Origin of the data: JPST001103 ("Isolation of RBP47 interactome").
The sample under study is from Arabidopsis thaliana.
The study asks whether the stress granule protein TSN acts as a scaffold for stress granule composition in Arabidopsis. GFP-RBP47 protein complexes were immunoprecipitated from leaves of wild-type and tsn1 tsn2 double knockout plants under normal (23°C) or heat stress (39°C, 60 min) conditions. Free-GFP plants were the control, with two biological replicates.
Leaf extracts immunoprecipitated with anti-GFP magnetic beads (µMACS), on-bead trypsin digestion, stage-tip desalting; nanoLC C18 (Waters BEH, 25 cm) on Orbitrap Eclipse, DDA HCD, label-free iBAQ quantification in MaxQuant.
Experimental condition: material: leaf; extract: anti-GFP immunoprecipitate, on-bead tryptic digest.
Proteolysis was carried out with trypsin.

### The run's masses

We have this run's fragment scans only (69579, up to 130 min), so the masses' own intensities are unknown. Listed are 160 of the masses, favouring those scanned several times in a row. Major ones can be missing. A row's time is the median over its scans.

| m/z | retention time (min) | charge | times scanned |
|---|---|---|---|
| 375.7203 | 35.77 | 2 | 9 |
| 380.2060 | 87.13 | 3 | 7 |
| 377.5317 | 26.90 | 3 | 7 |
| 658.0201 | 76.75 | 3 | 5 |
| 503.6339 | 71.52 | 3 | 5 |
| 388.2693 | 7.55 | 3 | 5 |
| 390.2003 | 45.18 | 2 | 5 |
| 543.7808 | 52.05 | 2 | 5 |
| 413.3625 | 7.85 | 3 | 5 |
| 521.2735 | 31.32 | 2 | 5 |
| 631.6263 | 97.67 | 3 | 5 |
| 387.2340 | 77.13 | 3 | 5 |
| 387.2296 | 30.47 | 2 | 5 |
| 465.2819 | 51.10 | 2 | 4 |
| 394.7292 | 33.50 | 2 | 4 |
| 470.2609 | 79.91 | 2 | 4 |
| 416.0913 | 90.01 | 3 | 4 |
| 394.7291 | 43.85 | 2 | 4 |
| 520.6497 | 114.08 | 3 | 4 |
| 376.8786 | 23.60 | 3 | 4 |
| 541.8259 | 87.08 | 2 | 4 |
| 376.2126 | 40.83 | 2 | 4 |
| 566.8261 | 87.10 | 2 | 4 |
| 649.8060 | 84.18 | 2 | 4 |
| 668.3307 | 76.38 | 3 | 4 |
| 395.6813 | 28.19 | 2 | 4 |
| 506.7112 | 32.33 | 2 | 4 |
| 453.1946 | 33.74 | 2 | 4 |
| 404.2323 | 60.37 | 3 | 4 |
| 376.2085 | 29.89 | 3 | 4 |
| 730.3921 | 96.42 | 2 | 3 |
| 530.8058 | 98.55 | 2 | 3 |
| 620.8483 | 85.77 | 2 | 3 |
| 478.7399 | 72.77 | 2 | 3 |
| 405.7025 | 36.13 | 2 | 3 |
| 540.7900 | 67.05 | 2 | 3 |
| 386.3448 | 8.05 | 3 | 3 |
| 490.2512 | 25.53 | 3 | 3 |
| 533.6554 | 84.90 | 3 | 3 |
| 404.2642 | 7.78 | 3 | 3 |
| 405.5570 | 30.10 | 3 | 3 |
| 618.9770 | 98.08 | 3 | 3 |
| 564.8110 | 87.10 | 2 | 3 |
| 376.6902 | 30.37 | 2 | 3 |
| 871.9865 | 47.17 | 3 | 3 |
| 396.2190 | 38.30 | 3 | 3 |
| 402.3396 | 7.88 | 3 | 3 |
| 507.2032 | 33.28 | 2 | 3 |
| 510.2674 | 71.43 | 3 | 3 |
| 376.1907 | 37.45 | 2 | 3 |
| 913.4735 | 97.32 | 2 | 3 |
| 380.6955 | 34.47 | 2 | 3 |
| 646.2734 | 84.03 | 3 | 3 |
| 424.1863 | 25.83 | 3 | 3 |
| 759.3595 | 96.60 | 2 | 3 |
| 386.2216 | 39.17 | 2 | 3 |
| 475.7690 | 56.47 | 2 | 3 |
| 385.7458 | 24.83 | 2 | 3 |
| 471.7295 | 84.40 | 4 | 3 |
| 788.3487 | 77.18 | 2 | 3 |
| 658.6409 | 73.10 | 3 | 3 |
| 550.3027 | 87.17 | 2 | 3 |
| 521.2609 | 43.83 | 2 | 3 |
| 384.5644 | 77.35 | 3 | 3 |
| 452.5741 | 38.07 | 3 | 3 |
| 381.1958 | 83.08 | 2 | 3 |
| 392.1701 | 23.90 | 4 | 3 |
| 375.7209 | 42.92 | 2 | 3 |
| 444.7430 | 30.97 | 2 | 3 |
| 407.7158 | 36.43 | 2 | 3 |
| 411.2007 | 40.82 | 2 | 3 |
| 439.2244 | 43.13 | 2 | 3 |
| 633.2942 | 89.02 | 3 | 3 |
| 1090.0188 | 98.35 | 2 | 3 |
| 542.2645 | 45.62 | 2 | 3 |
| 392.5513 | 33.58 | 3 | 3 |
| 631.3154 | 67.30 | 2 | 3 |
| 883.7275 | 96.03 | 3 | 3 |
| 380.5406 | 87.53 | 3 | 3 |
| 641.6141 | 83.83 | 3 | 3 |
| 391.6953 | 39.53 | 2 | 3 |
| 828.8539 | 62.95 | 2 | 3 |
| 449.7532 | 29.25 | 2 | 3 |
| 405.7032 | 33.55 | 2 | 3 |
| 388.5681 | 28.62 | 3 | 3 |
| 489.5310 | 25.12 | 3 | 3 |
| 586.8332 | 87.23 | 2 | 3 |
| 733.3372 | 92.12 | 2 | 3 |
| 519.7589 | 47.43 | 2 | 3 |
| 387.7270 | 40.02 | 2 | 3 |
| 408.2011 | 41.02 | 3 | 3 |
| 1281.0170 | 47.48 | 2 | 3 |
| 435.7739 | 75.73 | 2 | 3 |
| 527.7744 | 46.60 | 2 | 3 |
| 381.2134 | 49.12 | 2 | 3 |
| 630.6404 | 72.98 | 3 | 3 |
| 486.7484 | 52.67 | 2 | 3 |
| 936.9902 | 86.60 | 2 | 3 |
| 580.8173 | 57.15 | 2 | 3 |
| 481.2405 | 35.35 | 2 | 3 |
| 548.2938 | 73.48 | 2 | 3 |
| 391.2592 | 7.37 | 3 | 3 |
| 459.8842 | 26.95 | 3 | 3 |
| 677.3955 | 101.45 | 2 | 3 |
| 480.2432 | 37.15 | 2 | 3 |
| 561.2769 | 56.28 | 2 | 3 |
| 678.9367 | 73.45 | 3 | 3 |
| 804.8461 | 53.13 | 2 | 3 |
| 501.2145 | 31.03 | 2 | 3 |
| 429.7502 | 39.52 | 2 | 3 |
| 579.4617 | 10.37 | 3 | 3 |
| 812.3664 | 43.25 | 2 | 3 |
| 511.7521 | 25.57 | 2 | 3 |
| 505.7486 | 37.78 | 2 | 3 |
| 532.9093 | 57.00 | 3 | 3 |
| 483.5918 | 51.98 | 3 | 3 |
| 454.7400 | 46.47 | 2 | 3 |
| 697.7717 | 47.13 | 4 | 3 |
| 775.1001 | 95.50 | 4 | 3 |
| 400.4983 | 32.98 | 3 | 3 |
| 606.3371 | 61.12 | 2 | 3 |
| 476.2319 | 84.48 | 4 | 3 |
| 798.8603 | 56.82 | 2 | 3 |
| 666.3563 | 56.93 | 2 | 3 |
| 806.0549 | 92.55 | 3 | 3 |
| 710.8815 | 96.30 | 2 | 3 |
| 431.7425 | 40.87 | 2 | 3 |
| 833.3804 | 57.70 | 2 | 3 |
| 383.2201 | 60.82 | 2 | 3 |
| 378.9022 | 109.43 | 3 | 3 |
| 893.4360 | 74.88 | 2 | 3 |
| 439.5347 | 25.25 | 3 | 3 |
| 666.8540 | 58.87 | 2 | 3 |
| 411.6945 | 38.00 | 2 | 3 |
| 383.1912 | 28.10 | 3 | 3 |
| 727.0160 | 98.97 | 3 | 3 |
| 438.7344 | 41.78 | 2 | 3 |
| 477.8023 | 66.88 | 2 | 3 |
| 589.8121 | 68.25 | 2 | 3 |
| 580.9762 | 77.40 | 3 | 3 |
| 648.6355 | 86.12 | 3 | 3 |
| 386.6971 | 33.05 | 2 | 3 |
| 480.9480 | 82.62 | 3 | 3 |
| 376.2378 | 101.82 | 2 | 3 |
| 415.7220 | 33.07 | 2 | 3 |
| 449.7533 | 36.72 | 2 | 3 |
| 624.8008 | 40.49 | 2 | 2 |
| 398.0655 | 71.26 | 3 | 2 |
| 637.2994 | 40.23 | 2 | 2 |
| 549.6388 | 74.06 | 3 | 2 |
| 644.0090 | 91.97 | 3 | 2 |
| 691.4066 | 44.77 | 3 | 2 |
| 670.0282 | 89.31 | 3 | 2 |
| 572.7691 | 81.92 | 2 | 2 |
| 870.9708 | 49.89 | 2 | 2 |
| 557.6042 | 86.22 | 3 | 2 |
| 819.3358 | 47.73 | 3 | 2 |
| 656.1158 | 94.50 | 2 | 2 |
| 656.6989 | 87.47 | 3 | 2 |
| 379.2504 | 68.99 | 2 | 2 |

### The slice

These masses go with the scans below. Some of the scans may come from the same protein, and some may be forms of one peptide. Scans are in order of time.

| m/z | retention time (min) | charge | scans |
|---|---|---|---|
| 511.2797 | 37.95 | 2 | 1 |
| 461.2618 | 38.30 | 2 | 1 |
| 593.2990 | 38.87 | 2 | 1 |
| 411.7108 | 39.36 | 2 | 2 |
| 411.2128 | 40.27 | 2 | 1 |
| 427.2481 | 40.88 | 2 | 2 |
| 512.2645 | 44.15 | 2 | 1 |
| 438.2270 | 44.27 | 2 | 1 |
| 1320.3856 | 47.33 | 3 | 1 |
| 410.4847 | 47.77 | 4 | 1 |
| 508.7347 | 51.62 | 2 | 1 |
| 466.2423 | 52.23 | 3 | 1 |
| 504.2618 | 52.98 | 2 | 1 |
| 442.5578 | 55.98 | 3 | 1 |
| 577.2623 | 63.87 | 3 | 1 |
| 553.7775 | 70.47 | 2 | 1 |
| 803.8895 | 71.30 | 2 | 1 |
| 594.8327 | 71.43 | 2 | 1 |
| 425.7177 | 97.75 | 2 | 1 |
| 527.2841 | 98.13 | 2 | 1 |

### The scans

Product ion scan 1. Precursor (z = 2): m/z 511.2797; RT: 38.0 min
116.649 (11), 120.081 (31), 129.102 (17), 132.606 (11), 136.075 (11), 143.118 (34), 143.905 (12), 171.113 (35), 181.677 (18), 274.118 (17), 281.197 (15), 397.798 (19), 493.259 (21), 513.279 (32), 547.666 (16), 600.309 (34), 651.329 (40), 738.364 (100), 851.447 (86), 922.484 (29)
Candidate: VALSSSSSGVK
P(correct): 90%
Source protein: bZIP transcription factor 30 (BZIP30, Q9SIG8)
Ion assignments: {"y1-H2O": 129.102, "a2": 143.118, "b2": 171.113, "y7": 651.329, "y8": 738.364, "y9": 851.447, "y10": 922.484}

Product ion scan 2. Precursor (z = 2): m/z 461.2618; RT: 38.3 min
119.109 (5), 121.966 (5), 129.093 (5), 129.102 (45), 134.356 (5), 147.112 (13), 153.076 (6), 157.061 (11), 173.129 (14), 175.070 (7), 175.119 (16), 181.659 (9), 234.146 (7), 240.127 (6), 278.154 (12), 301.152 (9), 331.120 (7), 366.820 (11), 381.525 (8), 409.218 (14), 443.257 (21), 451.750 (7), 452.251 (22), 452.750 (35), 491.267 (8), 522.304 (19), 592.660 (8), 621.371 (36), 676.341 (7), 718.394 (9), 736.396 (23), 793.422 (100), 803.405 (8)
Candidate: KGDVIAYR
P(correct): 99%
Source protein: Coilin (COIL, Q8RWK8)
Ion assignments: {"y1": 175.119, "b3": 301.152, "y3": 409.218, "precursor-H2O^2": 452.251, "precursor-NH3^2": 452.750, "y4": 522.304, "y5": 621.371, "y6-H2O": 718.394, "y6": 736.396, "y7": 793.422}

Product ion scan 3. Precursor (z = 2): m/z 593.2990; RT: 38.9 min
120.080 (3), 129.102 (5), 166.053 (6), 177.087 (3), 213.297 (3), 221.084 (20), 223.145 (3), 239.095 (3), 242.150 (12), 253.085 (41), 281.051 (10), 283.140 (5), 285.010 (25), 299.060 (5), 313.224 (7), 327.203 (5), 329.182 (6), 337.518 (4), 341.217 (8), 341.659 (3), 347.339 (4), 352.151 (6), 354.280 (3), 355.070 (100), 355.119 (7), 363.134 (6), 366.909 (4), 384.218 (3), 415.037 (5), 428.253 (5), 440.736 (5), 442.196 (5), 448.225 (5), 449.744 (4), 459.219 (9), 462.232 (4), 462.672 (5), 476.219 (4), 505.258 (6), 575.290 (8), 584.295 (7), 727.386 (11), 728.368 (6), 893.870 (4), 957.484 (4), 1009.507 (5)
Candidate: no reliable match

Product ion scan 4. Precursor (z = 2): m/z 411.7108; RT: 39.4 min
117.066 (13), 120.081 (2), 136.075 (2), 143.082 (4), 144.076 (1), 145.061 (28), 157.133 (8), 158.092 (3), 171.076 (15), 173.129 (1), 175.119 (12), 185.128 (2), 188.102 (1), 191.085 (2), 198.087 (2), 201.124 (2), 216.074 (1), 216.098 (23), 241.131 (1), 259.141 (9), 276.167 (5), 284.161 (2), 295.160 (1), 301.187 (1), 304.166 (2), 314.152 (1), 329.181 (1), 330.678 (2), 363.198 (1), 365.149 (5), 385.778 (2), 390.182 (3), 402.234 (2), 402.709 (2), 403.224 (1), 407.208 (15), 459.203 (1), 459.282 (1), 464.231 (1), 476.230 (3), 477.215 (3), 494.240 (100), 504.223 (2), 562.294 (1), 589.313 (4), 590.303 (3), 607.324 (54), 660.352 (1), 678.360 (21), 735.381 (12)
Candidate: SGALSMTR
P(correct): 99%
Source protein: Lectin-like protein LEC (LEC, Q9LJR2) (or a close relative)
Ion assignments: {"a2": 117.066, "b2": 145.061, "int. AL-CO": 157.133, "y1-NH3": 158.092, "int. LS-CO": 173.129, "y1": 175.119, "int. AL": 185.128, "a3": 188.102, "b3-H2O": 198.087, "int. LS": 201.124, "b3": 216.098, "y2-NH3": 259.141, "y2": 276.167, "y5-H2O^2": 295.160, "a4": 301.187, "y5^2": 304.166, "b4": 329.181, "y6-H2O^2": 330.678, "y3-NH3": 390.182, "precursor-H2O^2": 402.709, "y3": 407.208, "y4-H2O": 476.230, "y4-NH3": 477.215, "y4": 494.240, "y5-H2O": 589.313, "y5-NH3": 590.303, "y5": 607.324, "y6-H2O": 660.352, "y6": 678.360, "y7": 735.381}

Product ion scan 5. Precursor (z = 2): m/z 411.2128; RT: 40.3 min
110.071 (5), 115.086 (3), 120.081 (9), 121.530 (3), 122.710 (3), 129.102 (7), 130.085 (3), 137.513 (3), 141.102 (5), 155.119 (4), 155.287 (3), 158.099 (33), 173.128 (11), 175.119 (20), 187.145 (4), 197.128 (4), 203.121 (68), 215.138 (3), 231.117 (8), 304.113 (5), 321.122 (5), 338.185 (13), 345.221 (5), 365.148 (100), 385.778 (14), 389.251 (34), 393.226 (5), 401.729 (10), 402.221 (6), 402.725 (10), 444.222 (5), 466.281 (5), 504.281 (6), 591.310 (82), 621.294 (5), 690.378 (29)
Candidate: MVSDTLR
P(correct): 99%
Source protein: Phragmoplastin DRP1E (DRP1E, Q9FNX5)
Ion assignments: {"y1": 175.119, "int. TL-CO": 187.145, "int. TL-H2O": 197.128, "a2": 203.121, "int. TL": 215.138, "b2": 231.117, "int. SDT": 304.113, "y3": 389.251, "y4": 504.281, "y5": 591.310, "y6": 690.378}

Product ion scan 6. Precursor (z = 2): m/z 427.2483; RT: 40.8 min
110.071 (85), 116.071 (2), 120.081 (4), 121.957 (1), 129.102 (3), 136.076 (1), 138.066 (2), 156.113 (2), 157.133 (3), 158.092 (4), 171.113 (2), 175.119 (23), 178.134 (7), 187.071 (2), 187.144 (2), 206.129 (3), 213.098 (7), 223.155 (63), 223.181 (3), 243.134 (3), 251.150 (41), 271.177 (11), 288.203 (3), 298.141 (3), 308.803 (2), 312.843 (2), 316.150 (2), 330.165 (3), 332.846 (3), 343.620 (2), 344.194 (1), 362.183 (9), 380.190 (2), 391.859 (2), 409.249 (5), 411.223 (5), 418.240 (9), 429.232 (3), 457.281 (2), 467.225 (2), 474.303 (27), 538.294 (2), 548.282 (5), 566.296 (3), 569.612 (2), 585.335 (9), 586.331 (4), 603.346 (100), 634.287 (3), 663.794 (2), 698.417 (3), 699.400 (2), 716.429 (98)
Candidate: HLESVIR
P(correct): 99%
Source protein: Phragmoplastin DRP1E (DRP1E, Q9FNX5) (or a close relative)
Ion assignments: {"Imm-H": 110.071, "y1-NH3": 158.092, "y1": 175.119, "a2": 223.155, "int. LE": 243.134, "b2": 251.150, "y2-NH3": 271.177, "y2": 288.203, "int. ESV-H2O": 298.141, "int. ESV": 316.150, "int. LES": 330.165, "b3-H2O": 362.183, "b3": 380.190, "precursor-H2O^2": 418.240, "int. LESV": 429.232, "y4-NH3": 457.281, "b4": 467.225, "y4": 474.303, "b5-H2O": 548.282, "b5": 566.296, "y5-H2O": 585.335, "y5": 603.346, "y6-H2O": 698.417, "y6-NH3": 699.400, "y6": 716.429}

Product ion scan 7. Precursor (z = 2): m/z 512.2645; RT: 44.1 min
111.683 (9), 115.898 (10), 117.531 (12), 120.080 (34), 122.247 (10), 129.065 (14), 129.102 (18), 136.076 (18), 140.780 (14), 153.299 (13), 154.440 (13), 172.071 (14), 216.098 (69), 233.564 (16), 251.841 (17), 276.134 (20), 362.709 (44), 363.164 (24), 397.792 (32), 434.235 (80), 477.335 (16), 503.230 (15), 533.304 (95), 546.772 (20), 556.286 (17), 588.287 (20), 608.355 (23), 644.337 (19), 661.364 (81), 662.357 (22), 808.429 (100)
Candidate: TNFQVTTGR
P(correct): 99%
Source protein: AP-2 complex subunit mu (AP2M, O23140)
Ion assignments: {"Imm-F": 120.080, "b2": 216.098, "int. FQ": 276.134, "b3": 363.164, "y4": 434.235, "y5": 533.304, "y6-NH3": 644.337, "y6": 661.364, "y7": 808.429}

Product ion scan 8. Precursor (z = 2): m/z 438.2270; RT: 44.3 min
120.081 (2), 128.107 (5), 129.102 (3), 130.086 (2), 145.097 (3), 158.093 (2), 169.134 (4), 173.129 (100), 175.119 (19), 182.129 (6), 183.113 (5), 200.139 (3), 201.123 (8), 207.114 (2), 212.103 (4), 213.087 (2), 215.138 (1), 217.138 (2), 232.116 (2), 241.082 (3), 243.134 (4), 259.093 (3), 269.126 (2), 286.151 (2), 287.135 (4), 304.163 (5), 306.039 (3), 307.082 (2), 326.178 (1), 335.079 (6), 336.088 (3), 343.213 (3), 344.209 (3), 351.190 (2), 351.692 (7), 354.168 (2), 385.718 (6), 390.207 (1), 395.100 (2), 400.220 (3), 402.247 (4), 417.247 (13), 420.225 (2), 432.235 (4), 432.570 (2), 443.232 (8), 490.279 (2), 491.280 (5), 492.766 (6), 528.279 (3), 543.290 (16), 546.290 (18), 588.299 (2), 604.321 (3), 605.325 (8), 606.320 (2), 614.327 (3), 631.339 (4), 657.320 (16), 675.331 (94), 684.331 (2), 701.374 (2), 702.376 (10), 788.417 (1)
Candidate: SIEELER
P(correct): 99%
Source protein: Phragmoplastin DRP1E (DRP1E, Q9FNX5)
Ion assignments: {"y1-NH3": 158.093, "a2": 173.129, "y1": 175.119, "b2-H2O": 183.113, "b2": 201.123, "int. IE-CO": 215.138, "int. EE-H2O": 241.082, "int. IE": 243.134, "int. EE": 259.093, "y2-H2O": 286.151, "y2-NH3": 287.135, "y2": 304.163, "y3-NH3": 400.220, "y3": 417.247, "y4-H2O": 528.279, "y4": 546.290, "y5-H2O": 657.320, "y5": 675.331, "y6": 788.417}

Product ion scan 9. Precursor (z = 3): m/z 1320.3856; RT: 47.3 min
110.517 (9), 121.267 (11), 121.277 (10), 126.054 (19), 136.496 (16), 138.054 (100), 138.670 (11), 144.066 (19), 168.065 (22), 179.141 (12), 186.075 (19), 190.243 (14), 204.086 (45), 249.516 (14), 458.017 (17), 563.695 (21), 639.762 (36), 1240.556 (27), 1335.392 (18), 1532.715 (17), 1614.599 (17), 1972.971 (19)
Candidate: none found

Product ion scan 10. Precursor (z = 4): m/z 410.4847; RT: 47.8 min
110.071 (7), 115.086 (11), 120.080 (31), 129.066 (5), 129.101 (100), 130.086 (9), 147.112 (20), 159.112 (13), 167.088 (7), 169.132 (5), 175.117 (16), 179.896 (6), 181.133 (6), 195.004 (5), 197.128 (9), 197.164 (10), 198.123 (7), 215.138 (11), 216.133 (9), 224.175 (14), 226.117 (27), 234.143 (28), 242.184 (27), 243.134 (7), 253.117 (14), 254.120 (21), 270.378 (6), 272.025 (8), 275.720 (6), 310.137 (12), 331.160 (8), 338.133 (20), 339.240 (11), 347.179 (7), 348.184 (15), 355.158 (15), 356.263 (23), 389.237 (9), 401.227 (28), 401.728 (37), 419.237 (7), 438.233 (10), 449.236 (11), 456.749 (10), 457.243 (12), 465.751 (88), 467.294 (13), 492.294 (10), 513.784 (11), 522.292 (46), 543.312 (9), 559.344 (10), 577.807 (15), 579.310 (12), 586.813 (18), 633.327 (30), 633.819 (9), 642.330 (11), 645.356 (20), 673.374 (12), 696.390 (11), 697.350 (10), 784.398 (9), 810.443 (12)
Candidate: KLPQEIERPVTNSK
P(correct): 99%
Source protein: Phragmoplastin DRP1E (DRP1E, Q9FNX5)
Ion assignments: {"y1-H2O": 129.101, "y1-NH3": 130.086, "y1": 147.112, "int. PV-CO": 169.132, "int. PV": 197.128, "int. PQ-CO": 198.123, "int. EI-CO": 215.138, "y2-H2O": 216.133, "b2-H2O": 224.175, "int. PQ": 226.117, "y2": 234.143, "b2": 242.184, "int. EI": 243.134, "y3-NH3": 331.160, "b3": 339.240, "y3": 348.184, "int. PQE": 355.158, "y7^2": 401.227, "y4": 449.236, "y8-H2O^2": 456.749, "y8^2": 465.751, "b4": 467.294, "y9-NH3^2": 513.784, "y9^2": 522.292, "y10-H2O^2": 577.807, "b5-NH3": 579.310, "y10^2": 586.813, "y11-NH3^2": 642.330, "y6": 645.356}

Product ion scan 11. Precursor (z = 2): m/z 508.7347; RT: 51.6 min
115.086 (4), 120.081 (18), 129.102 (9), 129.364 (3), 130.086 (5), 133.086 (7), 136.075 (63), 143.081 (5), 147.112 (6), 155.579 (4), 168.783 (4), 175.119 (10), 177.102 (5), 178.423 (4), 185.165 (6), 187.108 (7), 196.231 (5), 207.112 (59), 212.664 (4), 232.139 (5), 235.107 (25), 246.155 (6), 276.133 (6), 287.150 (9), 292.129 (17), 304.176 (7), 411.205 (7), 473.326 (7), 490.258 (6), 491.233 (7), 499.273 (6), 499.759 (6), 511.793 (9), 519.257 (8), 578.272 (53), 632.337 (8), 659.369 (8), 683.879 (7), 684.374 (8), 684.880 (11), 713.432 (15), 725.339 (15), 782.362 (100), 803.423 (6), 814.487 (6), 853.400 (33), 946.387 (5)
Candidate: YAGFAGSMGR
P(correct): 99%
Source protein: Lectin-like protein LEC (LEC, Q9LJR2) (or a close relative)
Ion assignments: {"Imm-F": 120.081, "Imm-Y": 136.075, "y1": 175.119, "a2": 207.112, "y2": 232.139, "b2": 235.107, "int. AGF": 276.133, "b3": 292.129, "y6": 578.272, "y7": 725.339, "y8": 782.362, "y9": 853.400}

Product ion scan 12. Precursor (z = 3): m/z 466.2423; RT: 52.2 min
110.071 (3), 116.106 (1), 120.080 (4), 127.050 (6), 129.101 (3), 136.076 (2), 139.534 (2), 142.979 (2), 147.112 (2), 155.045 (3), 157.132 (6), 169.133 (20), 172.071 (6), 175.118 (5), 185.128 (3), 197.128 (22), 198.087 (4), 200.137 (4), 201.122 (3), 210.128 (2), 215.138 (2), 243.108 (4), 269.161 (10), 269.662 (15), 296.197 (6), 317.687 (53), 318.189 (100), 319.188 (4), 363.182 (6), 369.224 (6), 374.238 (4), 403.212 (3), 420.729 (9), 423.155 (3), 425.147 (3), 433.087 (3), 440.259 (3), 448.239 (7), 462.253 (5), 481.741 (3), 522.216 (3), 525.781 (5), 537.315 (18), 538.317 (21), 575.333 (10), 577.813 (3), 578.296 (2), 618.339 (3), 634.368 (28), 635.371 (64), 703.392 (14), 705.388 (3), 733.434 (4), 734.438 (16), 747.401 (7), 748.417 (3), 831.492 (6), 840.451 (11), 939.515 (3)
Candidate: GNASQVHQLVGMR
P(correct): 90%
Source protein: DNA-directed RNA polymerase subunit beta'' (rpoC2, P56764)
Ion assignments: {"Imm-H": 110.071, "b2-NH3": 155.045, "b2": 172.071, "y1": 175.118, "b3": 243.108, "y3": 363.182, "y7^2": 420.729, "y4": 462.253, "y9-NH3^2": 525.781, "y5": 575.333, "y10^2": 577.813, "y6": 703.392, "y7": 840.451, "y8": 939.515}
Probably co-isolated: VPVPPAPPR (2+, m/z 465.28): b2 197.128, b3 296.197, y3 369.224, y4 440.259, y5 537.315, y6 634.368, y7 733.434

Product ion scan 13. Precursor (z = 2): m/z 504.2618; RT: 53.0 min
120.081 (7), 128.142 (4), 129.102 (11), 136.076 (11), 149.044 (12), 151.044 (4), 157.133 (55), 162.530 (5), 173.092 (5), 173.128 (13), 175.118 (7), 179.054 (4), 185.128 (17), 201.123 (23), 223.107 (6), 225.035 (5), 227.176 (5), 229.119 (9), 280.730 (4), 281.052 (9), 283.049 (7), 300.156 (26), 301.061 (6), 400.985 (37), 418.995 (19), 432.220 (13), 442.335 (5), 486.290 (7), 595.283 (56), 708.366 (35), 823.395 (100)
Candidate: ALDIYQER
P(correct): 99%
Source protein: Protein PLASTID TRANSCRIPTIONALLY ACTIVE 14 (PTAC14, Q84JF5)
Ion assignments: {"Imm-Y": 136.076, "a2": 157.133, "y1": 175.118, "b2": 185.128, "int. LD-CO": 201.123, "int. LD": 229.119, "b3": 300.156, "y3": 432.220, "y4": 595.283, "y5": 708.366, "y6": 823.395}

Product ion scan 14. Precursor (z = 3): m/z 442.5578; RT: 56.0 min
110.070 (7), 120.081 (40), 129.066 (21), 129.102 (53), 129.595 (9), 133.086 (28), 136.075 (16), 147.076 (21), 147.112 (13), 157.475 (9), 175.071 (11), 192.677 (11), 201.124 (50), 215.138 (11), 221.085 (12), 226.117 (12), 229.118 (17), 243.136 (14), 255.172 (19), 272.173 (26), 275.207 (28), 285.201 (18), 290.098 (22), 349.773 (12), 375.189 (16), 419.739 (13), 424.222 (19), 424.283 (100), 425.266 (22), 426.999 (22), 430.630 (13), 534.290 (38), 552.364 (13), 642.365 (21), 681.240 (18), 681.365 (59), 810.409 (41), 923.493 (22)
Candidate: SSDIIEFGSDKK
P(correct): 99%
Source protein: Zeaxanthin epoxidase, chloroplastic (ZEP, Q9FGC7)
Ion assignments: {"Imm-F": 120.081, "y1-H2O": 129.102, "y2-NH3^2": 129.595, "a2": 147.076, "y1": 147.112, "b2": 175.071, "y2": 275.207, "b3": 290.098, "y5": 534.290, "y6": 681.365, "y7": 810.409, "y8": 923.493}

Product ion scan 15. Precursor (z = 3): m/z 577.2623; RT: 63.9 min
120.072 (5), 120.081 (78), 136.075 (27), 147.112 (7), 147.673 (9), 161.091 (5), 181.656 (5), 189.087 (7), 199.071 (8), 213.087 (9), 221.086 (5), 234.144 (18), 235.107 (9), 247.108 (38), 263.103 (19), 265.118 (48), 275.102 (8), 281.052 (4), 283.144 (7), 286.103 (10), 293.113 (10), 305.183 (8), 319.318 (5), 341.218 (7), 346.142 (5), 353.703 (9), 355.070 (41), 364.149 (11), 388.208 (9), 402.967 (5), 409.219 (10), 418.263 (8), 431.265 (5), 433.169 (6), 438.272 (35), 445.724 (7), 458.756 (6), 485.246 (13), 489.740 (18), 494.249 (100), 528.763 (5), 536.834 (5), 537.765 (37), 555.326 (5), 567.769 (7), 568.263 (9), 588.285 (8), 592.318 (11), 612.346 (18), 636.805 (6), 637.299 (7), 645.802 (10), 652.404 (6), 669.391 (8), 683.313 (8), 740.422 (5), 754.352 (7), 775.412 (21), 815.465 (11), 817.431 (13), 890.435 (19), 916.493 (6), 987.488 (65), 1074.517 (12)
Candidate: EYFDTSPDYGHLASK
P(correct): 99%
Source protein: Phragmoplastin DRP1E (DRP1E, Q9FNX5)
Ion assignments: {"Imm-F": 120.081, "Imm-Y": 136.075, "y1": 147.112, "int. TS-CO": 161.091, "int. TS": 189.087, "int. PD": 213.087, "y2": 234.144, "int. FD-CO": 235.107, "int. FD": 263.103, "a2": 265.118, "b2-H2O": 275.102, "b2": 293.113, "y3": 305.183, "int. FDT-H2O": 346.142, "int. FDT": 364.149, "y7^2": 388.208, "int. HLAS": 409.219, "y4": 418.263, "int. PDYG": 433.169, "y8^2": 445.724, "y9-H2O^2": 485.246, "y9^2": 494.249, "y10-H2O^2": 528.763, "y10^2": 537.765, "y5": 555.326, "y11^2": 588.285, "y6": 612.346, "y12-H2O^2": 636.805, "y12^2": 645.802, "int. PDYGHL": 683.313, "y7": 775.412, "y8": 890.435, "y9": 987.488, "y10": 1074.517}

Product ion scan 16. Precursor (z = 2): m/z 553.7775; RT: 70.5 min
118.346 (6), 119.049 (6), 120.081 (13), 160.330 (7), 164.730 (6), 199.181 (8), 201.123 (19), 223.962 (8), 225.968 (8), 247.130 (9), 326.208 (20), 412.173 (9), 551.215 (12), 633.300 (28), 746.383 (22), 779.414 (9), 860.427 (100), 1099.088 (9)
Candidate: ARFEELNID
P(correct): 75%
Source protein: Heat shock 70 kDa protein 3 (HSP70-3, O65719), if the peptide is right
Ion assignments: {"Imm-F": 120.081, "y2": 247.130, "b5": 633.300, "b6": 746.383, "b7": 860.427}

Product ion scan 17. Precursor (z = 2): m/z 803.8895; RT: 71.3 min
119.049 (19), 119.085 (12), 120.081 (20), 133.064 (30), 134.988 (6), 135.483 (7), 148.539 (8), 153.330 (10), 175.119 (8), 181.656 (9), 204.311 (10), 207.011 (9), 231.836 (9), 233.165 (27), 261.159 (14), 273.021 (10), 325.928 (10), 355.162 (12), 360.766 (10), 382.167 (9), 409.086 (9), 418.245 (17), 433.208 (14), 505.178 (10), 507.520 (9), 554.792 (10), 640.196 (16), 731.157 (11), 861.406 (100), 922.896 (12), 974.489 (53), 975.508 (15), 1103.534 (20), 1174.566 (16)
Candidate: FLGDAELGPSSDGVSR
P(correct): 90%
Source protein: Lectin-like protein LEC (LEC, Q9LJR2) (or a close relative)
Ion assignments: {"Imm-F": 120.081, "y1": 175.119, "a2": 233.165, "b2": 261.159, "y4": 418.245, "b4": 433.208, "y9": 861.406, "y10": 974.489, "y11": 1103.534, "y12": 1174.566}

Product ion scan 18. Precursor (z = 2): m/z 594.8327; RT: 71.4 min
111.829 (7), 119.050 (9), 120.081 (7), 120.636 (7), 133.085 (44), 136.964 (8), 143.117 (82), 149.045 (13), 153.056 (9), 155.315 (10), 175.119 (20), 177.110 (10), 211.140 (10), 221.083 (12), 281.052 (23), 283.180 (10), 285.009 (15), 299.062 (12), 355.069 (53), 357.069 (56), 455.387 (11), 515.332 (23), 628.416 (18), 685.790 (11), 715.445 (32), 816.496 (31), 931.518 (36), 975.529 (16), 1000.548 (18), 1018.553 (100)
Candidate: GISDTSIQLVR
P(correct): 99%
Source protein: DNA-directed RNA polymerase subunit beta'' (rpoC2, P56764)
Ion assignments: {"a2": 143.117, "y1": 175.119, "y4": 515.332, "y5": 628.416, "y6": 715.445, "y7": 816.496, "y8": 931.518, "y9-H2O": 1000.548, "y9": 1018.553}

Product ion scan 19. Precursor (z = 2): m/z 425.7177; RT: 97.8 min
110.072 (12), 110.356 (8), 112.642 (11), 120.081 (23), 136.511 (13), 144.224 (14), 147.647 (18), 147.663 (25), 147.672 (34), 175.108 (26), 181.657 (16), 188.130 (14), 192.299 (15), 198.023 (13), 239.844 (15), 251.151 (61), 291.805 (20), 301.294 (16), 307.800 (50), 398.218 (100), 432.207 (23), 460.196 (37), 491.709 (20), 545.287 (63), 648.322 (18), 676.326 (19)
Candidate: LHFFMVG
P(correct): 90%
Source protein: Tubulin beta-3 chain (TUBB3, Q9ASR0) (or a close relative)
Ion assignments: {"Imm-H": 110.072, "Imm-F": 120.081, "y2": 175.108, "b2": 251.151, "b3": 398.218, "b4": 545.287, "b5": 676.326}

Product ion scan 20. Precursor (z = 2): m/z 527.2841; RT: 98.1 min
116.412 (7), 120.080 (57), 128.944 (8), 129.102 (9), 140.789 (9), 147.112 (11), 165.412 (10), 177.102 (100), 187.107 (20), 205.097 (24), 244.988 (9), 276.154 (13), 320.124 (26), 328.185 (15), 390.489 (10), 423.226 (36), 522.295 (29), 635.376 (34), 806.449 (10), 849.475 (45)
Candidate: GFDVLVFEK
P(correct): 99%
Source protein: Zeaxanthin epoxidase, chloroplastic (ZEP, Q9FGC7)
Ion assignments: {"Imm-F": 120.080, "y1-H2O": 129.102, "y1": 147.112, "a2": 177.102, "b2": 205.097, "y2": 276.154, "b3": 320.124, "int. DVL": 328.185, "y3": 423.226, "y4": 522.295, "y5": 635.376, "y7": 849.475}

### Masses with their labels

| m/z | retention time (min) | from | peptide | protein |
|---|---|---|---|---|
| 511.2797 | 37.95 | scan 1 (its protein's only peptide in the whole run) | VALSSSSSGVK | BZIP30 (rests on one peptide) |
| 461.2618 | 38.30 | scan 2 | KGDVIAYR | COIL |
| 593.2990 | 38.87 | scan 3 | unknown | - |
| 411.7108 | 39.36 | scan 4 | SGALSMTR | LEC (or a close relative) |
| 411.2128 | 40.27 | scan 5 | MVSDTLR | DRP1E |
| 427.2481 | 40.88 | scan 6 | HLESVIR | DRP1E (or a close relative) |
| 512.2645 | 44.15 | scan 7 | TNFQVTTGR | AP2M |
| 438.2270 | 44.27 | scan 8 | SIEELER | DRP1E |
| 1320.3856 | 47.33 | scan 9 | unknown | - |
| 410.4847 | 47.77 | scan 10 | KLPQEIERPVTNSK | DRP1E |
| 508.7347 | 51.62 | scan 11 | YAGFAGSMGR | LEC (or a close relative) |
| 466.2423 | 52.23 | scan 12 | GNASQVHQLVGMR | rpoC2 |
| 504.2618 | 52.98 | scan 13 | ALDIYQER | PTAC14 |
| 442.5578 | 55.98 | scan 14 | SSDIIEFGSDKK | ZEP |
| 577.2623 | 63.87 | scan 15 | EYFDTSPDYGHLASK | DRP1E |
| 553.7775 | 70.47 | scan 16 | ARFEELNID (uncertain) | HSP70-3, if the peptide is right |
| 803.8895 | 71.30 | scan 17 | FLGDAELGPSSDGVSR | LEC (or a close relative) |
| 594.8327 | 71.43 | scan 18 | GISDTSIQLVR | rpoC2 |
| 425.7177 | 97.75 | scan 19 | LHFFMVG | TUBB3 (or a close relative) |
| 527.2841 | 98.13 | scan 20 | GFDVLVFEK | ZEP |

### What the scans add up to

- Scans 4, 11 and 17: 3 peptides of Lectin-like protein LEC (LEC, Q9LJR2). These scans cover residues 34-57 and 248-257 of its 271 residues. Each could also come from a close relative.
- Scans 5, 6, 8, 10 and 15: 5 peptides of Phragmoplastin DRP1E (DRP1E, Q9FNX5). These scans cover residues 269-283, 296-302, 315-321, 500-513 and 545-551 of its 624 residues. 1 of the peptides could also come from a close relative.
- Scans 12 and 18: 2 peptides of DNA-directed RNA polymerase subunit beta'' (rpoC2, P56764). These scans cover residues 138-150 and 824-834 of its 1376 residues.
- Scans 14 and 20: 2 peptides of Zeaxanthin epoxidase, chloroplastic (ZEP, Q9FGC7). These scans cover residues 103-111 and 627-638 of its 667 residues.